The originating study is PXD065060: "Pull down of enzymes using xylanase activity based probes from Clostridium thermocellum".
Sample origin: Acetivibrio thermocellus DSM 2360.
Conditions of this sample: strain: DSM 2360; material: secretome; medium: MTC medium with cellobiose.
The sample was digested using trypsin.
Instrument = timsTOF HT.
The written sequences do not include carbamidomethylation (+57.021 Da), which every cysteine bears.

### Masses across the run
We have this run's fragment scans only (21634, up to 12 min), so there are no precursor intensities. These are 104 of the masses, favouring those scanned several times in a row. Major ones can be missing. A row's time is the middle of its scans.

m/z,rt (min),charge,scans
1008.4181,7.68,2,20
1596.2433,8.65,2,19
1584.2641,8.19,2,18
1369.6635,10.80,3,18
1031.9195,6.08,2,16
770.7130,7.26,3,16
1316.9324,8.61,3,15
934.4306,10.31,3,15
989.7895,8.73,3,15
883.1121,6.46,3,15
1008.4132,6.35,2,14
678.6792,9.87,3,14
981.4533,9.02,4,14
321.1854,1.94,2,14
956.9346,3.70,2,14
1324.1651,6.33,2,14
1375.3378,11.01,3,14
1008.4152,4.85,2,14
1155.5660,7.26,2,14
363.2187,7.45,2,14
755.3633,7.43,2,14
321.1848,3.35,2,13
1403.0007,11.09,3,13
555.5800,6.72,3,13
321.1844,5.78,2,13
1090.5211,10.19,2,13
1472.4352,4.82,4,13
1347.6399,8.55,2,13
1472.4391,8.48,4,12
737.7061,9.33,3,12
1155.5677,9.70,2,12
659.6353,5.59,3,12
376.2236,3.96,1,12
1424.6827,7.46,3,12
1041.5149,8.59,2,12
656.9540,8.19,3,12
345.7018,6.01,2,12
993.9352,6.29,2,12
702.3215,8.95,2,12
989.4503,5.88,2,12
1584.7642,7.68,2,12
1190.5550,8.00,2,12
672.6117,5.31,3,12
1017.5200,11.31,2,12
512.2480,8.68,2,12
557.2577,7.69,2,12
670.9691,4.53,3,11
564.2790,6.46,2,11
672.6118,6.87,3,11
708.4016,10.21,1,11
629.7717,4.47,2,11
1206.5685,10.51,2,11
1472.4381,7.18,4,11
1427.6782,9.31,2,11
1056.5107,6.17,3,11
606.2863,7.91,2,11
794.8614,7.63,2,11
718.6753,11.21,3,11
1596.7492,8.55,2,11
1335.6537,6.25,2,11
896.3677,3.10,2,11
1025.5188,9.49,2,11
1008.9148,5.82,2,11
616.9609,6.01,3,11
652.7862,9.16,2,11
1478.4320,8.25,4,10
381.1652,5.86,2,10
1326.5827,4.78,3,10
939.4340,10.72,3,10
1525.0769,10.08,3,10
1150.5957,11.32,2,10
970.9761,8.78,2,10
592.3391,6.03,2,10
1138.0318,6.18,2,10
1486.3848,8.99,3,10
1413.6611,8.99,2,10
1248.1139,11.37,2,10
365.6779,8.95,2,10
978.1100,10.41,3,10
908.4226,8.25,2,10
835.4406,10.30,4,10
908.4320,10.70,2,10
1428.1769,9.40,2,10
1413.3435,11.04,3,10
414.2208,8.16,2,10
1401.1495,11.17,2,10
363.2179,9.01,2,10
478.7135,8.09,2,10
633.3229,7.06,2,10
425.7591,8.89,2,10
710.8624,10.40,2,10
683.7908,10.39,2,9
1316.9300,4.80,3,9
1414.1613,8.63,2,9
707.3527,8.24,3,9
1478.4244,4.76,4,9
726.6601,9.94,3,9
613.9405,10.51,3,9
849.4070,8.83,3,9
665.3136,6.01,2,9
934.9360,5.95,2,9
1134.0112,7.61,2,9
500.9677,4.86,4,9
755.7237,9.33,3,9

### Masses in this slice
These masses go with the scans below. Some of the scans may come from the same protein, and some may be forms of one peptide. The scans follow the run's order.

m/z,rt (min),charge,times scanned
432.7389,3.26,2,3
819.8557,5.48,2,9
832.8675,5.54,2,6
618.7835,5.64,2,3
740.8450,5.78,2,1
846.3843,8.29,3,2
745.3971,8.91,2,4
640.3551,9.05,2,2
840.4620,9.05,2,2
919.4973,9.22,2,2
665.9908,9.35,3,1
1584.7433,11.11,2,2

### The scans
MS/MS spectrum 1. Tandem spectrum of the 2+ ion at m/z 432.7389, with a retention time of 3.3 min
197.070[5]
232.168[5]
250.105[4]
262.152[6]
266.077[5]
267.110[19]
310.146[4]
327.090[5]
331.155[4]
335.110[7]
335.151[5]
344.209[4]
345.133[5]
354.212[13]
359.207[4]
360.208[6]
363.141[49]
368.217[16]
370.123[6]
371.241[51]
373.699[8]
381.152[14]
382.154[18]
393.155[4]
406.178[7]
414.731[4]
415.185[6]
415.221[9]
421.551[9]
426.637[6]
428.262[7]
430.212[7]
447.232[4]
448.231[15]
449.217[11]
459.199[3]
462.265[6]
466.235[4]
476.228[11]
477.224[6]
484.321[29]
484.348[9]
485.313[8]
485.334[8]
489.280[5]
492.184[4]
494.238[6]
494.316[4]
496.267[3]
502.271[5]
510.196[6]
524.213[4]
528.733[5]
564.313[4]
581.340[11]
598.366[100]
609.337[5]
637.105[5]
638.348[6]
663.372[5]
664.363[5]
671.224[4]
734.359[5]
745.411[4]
Peptide: EHNIPVR
Estimated confidence: 95%
Ion assignments: b2 at 267.110, y3-NH3 at 354.212, b3-H2O at 363.141, y6^2 at 368.217, y3 at 371.241, b3 at 381.152, b4-H2O at 476.228, y4 at 484.321, b4 at 494.238, y5-NH3 at 581.340, y5 at 598.366

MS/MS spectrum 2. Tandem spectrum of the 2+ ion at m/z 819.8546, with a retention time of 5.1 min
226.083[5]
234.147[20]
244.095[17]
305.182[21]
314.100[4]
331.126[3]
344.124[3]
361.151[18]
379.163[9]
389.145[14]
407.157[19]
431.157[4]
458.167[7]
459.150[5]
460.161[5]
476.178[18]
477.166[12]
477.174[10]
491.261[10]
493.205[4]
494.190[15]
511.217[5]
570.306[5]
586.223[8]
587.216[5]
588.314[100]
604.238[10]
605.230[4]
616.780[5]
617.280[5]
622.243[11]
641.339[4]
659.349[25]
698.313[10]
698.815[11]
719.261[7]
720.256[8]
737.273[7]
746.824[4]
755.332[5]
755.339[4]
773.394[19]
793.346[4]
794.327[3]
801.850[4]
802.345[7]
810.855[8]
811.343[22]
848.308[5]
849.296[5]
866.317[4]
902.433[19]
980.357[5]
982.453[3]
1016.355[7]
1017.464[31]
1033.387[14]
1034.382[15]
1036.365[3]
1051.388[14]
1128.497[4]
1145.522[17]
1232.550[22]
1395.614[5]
Peptide: ENYSQDENAPWASK
Estimated confidence: 99%
Ion assignments: b2-H2O at 226.083, y2 at 234.147, b2 at 244.095, y3 at 305.182, internal SQD at 331.126, a3 at 379.163, b3-H2O at 389.145, b3 at 407.157, b4-H2O at 476.178, b4-NH3 at 477.166, y4 at 491.261, internal NYSQ at 493.205, b4 at 494.190, y5-H2O at 570.306, y5 at 588.314, b5-H2O at 604.238, y11^2 at 616.780, y11^2+i at 617.280, b5 at 622.243, y6-H2O at 641.339, y6 at 659.349, y12^2 at 698.313, y12^2+i at 698.815, b6-H2O at 719.261, b6-NH3 at 720.256, b6 at 737.273, y13-NH3^2 at 746.824, y13^2 at 755.332, y7 at 773.394, prec-H2O^2 at 810.855, prec-NH3^2 at 811.343, b7-H2O at 848.308, b7-NH3 at 849.296, b7 at 866.317, y8 at 902.433, b8 at 980.357, y9 at 1017.464, b9-H2O at 1033.387, b9-NH3 at 1034.382, b9 at 1051.388, y10-NH3 at 1128.497, y10 at 1145.522, y11 at 1232.550, y12 at 1395.614

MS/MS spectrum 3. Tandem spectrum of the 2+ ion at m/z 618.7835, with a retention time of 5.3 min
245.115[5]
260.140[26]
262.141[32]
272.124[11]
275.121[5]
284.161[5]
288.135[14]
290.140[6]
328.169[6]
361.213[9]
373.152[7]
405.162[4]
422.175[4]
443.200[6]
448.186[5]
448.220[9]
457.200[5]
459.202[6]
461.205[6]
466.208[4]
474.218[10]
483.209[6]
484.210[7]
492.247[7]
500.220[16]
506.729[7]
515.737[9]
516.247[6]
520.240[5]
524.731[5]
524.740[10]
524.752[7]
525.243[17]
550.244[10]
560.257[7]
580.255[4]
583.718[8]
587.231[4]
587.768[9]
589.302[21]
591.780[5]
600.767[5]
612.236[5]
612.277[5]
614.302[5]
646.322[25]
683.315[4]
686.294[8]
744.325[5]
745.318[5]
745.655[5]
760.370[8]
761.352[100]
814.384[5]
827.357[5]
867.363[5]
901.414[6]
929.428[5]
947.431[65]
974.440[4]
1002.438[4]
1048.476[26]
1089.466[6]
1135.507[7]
Peptide: TSTWN(+0.98)GPMVDK
Estimated confidence: 99%
Ion assignments: y2-NH3 at 245.115, internal TW-CO at 260.140, y2 at 262.141, b3-H2O at 272.124, internal TW at 288.135, b3 at 290.140, internal PMV at 328.169, y3 at 361.213, internal PMVD at 443.200, y8^2 at 474.218, y4 at 492.247, y9-H2O^2 at 515.737, y9^2 at 524.740, y5 at 589.302, y6 at 646.322, y7-NH3 at 744.325, b7 at 745.318, y7 at 761.352, y8-H2O at 929.428, y8 at 947.431, y9 at 1048.476, y10 at 1135.507

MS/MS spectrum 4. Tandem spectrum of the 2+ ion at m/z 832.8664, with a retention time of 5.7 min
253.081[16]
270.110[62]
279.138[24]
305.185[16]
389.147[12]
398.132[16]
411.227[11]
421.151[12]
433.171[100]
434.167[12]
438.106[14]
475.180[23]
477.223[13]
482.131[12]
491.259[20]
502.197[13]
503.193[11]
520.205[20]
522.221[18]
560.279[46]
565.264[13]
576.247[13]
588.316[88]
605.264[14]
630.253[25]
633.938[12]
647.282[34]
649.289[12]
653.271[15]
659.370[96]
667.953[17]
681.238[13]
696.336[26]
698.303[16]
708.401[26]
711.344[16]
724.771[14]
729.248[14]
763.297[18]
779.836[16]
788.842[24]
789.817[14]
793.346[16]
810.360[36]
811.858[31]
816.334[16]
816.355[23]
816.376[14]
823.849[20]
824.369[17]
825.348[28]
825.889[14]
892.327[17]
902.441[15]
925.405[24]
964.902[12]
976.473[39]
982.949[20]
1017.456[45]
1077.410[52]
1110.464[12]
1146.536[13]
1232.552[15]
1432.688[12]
Against scan 2, this peptide measures about 26.02 Da heavier. Recurring here: that scan's y3, y4, y5, y8, y9, y11 and y12^2. Moved by the same mass: that scan's b3 to 433.171, b4 to 520.205, b6 to 763.297, b7 to 892.327, b9 to 1077.410.
Peptide: (+26.02)-ENYSQDENAPWASK
Estimated confidence: 90%
Ion assignments: b2-NH3 at 253.081, b2 at 270.110, y3 at 305.185, b3 at 433.171, y4 at 491.259, b4-H2O at 502.197, b4 at 520.205, y5 at 588.316, b5-H2O at 630.253, y12^2 at 698.303, b6 at 763.297, prec-H2O^2 at 823.849, b7 at 892.327, y8 at 902.441, y9 at 1017.456, b9 at 1077.410, y11 at 1232.552

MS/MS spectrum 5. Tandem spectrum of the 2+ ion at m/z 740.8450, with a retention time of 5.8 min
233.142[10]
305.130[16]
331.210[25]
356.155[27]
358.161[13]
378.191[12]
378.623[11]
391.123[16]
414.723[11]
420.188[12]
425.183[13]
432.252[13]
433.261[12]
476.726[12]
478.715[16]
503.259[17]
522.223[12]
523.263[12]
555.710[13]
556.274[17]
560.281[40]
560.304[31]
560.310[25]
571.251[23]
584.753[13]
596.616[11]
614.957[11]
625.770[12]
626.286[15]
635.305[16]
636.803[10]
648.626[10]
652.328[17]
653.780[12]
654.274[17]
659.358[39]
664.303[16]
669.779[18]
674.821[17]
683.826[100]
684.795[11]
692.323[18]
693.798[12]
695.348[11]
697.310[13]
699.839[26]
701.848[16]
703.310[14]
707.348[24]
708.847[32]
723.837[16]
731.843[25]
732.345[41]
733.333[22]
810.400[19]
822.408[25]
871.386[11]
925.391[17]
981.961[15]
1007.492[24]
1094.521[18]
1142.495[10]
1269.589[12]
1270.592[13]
Peptide: NPGSSLW(+31.99)M(+15.99)QTVGR
Estimated confidence: 90%
Ion assignments: y3 at 331.210, b4 at 356.155, b5-H2O at 425.183, y4 at 432.252, b6 at 556.274, y5 at 560.310, y11-H2O^2 at 626.286, y11^2 at 635.305, y12-H2O^2 at 674.821, y12^2 at 683.826, y6 at 707.348, prec-CH4SO^2 at 708.847, prec-H2O^2 at 731.843, prec-NH3^2 at 732.345, y11 at 1269.589, y11+i at 1270.592

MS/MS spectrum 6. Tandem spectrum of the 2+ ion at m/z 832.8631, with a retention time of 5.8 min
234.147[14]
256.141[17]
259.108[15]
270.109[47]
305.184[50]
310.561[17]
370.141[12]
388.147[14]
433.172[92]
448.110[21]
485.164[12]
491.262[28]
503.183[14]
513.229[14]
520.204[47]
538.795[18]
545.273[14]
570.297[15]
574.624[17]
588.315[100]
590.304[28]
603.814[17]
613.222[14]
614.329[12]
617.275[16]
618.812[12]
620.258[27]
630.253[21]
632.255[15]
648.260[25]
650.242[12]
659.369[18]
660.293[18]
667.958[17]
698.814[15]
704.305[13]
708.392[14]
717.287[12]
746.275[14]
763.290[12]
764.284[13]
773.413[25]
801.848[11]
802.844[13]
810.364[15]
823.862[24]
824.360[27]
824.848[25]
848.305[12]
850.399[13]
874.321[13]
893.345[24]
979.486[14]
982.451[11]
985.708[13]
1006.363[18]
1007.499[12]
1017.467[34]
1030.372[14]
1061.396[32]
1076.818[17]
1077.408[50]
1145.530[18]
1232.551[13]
The same precursor as scan 4 and at about the same time. Shared peaks include scan 4's b4, b6, b9, y3, y4, y5, y9 and y11.
Peptide: (+26.02)-ENYSQDENAPWASK
Estimated confidence: 90%
Ion assignments: y2 at 234.147, b2 at 270.109, y3 at 305.184, b3 at 433.172, y4 at 491.262, b4-NH3 at 503.183, b4 at 520.204, y5-H2O at 570.297, y5 at 588.315, b5-H2O at 630.253, b5 at 648.260, b6-NH3 at 746.275, b6 at 763.290, prec-H2O^2 at 823.862, prec-NH3^2 at 824.360, b7-H2O at 874.321, b8 at 1006.363, y9 at 1017.467, b9 at 1077.408, y10 at 1145.530, y11 at 1232.551

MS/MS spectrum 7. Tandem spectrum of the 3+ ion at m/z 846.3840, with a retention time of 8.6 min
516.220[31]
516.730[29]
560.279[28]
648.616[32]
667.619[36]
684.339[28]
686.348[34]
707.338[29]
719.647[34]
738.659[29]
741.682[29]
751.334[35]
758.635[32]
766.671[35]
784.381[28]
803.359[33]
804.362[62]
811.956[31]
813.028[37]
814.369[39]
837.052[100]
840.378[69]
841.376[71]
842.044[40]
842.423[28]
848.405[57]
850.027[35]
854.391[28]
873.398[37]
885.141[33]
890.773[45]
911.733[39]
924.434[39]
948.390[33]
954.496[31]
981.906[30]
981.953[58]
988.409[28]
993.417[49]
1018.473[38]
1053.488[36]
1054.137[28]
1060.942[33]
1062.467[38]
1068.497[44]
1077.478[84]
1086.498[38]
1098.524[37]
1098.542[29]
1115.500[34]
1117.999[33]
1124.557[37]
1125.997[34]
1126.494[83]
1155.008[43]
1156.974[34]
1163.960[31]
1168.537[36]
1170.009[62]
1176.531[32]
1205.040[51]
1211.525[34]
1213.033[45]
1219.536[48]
Peptide: no confident match

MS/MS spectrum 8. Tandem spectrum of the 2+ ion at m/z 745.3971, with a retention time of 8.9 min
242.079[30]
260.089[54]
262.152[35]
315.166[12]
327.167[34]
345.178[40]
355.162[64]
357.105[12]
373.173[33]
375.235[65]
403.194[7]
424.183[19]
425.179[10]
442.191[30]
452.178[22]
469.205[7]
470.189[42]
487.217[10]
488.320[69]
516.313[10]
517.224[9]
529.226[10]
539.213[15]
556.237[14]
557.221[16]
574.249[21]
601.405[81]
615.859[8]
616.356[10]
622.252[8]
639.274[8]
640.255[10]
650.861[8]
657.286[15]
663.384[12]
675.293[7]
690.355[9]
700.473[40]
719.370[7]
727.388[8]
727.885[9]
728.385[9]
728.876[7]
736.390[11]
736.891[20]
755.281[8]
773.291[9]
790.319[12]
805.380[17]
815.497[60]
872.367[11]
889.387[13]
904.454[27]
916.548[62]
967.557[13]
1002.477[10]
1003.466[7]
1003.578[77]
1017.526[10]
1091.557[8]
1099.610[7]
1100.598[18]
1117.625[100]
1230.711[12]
Peptide: no confident match
Seems to contain ions of: NGSINSTDVLLLSR, 2+, precursor 744.90. Ions: y2 at 262.152, y3 at 375.235, y4 at 488.320, y5 at 601.405, y6 at 700.473, y7 at 815.497, y8 at 916.548, y9 at 1003.578, y10 at 1117.625, y11 at 1230.711

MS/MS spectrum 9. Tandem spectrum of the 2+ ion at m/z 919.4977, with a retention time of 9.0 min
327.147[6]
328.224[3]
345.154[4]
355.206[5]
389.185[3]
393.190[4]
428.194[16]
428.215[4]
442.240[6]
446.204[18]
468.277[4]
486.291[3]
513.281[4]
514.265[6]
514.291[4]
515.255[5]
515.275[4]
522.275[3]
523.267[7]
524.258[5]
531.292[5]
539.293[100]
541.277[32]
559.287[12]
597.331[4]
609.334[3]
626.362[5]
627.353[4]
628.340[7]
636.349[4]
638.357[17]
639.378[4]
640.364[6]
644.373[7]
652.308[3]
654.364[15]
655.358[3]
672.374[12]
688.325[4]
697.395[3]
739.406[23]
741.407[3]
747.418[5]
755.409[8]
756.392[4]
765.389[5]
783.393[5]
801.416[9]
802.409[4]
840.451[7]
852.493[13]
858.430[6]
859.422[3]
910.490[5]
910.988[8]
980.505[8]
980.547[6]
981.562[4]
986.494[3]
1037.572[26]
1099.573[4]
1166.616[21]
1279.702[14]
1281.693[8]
Peptide: GTWTLLEGQLTVPSHAK
Estimated confidence: 99%
Ion assignments: b3-H2O at 327.147, internal TLL at 328.224, b3 at 345.154, y3 at 355.206, internal PSHA at 393.190, b4-H2O at 428.194, internal LEGQ at 428.215, y4 at 442.240, b4 at 446.204, y5-NH3 at 522.275, a5 at 531.292, y5 at 539.293, b5-H2O at 541.277, b5 at 559.287, y6 at 638.357, y12^2 at 640.364, a6 at 644.373, b6-H2O at 654.364, b6 at 672.374, y7 at 739.406, y14^2 at 747.418, b7-H2O at 783.393, b7 at 801.416, b15-NH3^2 at 802.409, y15^2 at 840.451, y8 at 852.493, b8 at 858.430, prec-H2O^2 at 910.490, prec-NH3^2 at 910.988, y9 at 980.547, b9 at 986.494, y10 at 1037.572, b10 at 1099.573, y11 at 1166.616, y12 at 1279.702, b12-H2O at 1281.693

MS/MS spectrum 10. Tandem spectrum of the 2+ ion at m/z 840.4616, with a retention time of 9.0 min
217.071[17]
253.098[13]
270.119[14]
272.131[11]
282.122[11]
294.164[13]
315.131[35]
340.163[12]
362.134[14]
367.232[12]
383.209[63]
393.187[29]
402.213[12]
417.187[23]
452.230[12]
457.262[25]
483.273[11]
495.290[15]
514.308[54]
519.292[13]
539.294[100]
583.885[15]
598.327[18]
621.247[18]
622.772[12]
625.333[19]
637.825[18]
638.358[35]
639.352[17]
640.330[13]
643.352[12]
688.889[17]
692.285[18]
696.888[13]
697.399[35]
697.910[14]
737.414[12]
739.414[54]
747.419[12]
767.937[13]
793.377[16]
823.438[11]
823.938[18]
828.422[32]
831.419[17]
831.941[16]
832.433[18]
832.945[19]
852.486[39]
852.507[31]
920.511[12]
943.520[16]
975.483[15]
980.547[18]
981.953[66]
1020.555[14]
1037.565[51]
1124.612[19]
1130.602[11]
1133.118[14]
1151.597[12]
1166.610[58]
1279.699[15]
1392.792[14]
Against scan 9, the neutral mass is about 158.07 Da lighter. Recurring here: that scan's y6, y7, y8, y9, y10, y11, y12 and y14^2. Moved by the same mass: that scan's b6 to 514.308 (b4 here), b7 to 643.352 (b5 here), b9 to 828.422 (b7 here).
Peptide: WTLLEGQLTVPSHAK
Estimated confidence: 99%
Ion assignments: b2-H2O at 270.119, internal EGQ at 315.131, b3-H2O at 383.209, internal PSHA at 393.187, internal TLLE at 457.262, b4 at 514.308, y10^2 at 519.292, y5 at 539.294, b5-H2O at 625.333, y6 at 638.358, b5 at 643.352, y13^2 at 696.888, y7 at 739.414, y14^2 at 747.419, b7 at 828.422, prec-NH3^2 at 831.941, y8 at 852.486, y9 at 980.547, y10-NH3 at 1020.555, y10 at 1037.565, b10-NH3 at 1124.612, y11 at 1166.610, y12 at 1279.699, y13 at 1392.792

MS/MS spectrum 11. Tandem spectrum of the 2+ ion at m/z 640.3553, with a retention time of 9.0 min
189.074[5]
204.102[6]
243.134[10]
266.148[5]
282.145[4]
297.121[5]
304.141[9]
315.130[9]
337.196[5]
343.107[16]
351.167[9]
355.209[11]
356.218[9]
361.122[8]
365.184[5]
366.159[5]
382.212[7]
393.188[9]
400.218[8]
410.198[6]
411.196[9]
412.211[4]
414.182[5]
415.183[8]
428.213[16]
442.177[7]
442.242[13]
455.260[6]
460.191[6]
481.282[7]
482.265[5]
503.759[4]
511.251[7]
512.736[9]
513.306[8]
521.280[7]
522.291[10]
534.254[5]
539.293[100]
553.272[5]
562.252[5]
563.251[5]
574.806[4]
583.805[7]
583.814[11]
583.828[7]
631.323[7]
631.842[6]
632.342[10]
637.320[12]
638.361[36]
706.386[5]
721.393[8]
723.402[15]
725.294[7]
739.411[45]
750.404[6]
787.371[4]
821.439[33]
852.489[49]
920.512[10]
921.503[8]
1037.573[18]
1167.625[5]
Against scan 10, this peptide measures about 400.21 Da lighter. Shared peaks include that scan's y5, y6, y7, y8 and y10. Shifted by that mass: that scan's b5 to 243.134 (b2 here), b7 to 428.213 (b4 here).
Peptide: LEGQLTVPSHAK
Estimated confidence: 99%
Ion assignments: b2 at 243.134, b3-H2O at 282.145, internal EGQ-H2O at 297.121, internal EGQ at 315.130, y3-H2O at 337.196, y3 at 355.209, internal PSHA at 393.188, a4 at 400.218, b4 at 428.213, y4 at 442.242, y9-NH3^2 at 482.265, y5-H2O at 521.280, y5 at 539.293, y11-H2O^2 at 574.806, y11^2 at 583.814, prec-NH3^2 at 631.842, y6 at 638.361, y7-H2O at 721.393, b7-H2O at 723.402, y7 at 739.411, b8-NH3 at 821.439, y8 at 852.489, y10 at 1037.573

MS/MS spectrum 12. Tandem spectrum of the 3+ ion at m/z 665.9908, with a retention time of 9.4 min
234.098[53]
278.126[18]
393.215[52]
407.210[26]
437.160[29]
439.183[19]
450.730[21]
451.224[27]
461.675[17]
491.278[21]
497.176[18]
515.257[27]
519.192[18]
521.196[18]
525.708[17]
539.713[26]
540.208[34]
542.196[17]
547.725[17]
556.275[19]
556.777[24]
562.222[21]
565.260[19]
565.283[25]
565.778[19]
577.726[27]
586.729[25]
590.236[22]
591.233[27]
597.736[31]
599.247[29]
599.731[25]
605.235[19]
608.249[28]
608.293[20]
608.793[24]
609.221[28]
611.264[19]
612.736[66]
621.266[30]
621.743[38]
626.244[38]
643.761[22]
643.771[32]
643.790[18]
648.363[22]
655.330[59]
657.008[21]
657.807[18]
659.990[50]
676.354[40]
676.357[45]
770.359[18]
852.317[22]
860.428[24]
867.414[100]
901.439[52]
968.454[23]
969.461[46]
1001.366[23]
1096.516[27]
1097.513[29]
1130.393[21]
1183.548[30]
Peptide: GHT(-18.01)LVWHSQTPDWFFR
Estimated confidence: 85%
Other candidates: anything else (confidence 15%)
Ion assignments: b3 at 278.126, b7^2 at 407.210, b8^2 at 450.730, b10-H2O^2 at 556.275, b10-NH3^2 at 556.777, b10^2 at 565.283, a6 at 648.363, y4 at 655.330, prec-H2O^3 at 659.990, b6 at 676.357, y5 at 770.359, y6 at 867.414, y14^2 at 901.439, y7 at 968.454, y8 at 1096.516, y8+i at 1097.513, y9 at 1183.548

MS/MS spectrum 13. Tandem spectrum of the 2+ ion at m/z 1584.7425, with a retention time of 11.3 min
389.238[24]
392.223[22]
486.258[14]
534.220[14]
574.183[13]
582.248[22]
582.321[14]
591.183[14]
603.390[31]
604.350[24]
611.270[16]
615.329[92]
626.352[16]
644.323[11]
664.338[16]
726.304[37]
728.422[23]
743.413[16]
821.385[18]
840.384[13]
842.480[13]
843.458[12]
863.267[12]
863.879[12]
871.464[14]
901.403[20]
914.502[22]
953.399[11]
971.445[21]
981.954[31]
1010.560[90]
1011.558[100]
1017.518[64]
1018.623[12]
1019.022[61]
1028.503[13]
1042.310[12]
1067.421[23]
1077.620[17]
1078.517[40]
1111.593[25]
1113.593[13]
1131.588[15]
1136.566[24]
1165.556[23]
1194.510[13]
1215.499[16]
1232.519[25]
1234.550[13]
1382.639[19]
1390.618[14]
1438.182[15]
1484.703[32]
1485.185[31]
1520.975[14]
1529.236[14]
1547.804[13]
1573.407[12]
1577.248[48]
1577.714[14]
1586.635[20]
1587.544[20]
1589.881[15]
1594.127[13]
Peptide: NSPSPQDLMDFYIDDFTATPANLPEIEK
Estimated confidence: 90%
Ion assignments: y3 at 389.238, b6 at 611.270, y5 at 615.329, b7 at 726.304, y6 at 728.422, b8-H2O at 821.385, b9-NH3 at 953.399, y9 at 1010.560, y9+i at 1011.558, y10 at 1111.593, y20^2 at 1165.556, b11-NH3 at 1215.499, b11 at 1232.519

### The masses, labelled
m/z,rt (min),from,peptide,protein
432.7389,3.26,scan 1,EHNIPVR,Beta-xylanase (A3DGI0)
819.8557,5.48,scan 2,ENYSQDENAPWASK,Beta-xylanase (A3DGI0)
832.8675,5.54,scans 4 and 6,(+26.02)-ENYSQDENAPWASK,Beta-xylanase (A3DGI0)
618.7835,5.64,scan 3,TSTWN(+0.98)GPMVDK,Beta-xylanase (A3DGI0)
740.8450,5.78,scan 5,NPGSSLW(+31.99)M(+15.99)QTVGR,Beta-xylanase (A3DGI0)
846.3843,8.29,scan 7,unknown,-
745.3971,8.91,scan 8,unknown,-
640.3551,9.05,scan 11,LEGQLTVPSHAK,Beta-xylanase (A3DGI0)
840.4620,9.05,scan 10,WTLLEGQLTVPSHAK,Beta-xylanase (A3DGI0)
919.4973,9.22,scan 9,GTWTLLEGQLTVPSHAK,Beta-xylanase (A3DGI0)
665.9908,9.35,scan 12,GHT(-18.01)LVWHSQTPDWFFR,Beta-xylanase (A3DGI0)
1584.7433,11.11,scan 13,NSPSPQDLMDFYIDDFTATPANLPEIEK,Beta-xylanase (A3DGI0)

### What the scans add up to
- Scans 1, 2, 3, 4, 5, 6, 9, 10, 11, 12 and 13: 9 peptides of Beta-xylanase (Cthe_1838, A3DGI0). These scans cover residues 75-85, 139-155, 167-194, 281-317 and 371-383 of its 619 residues.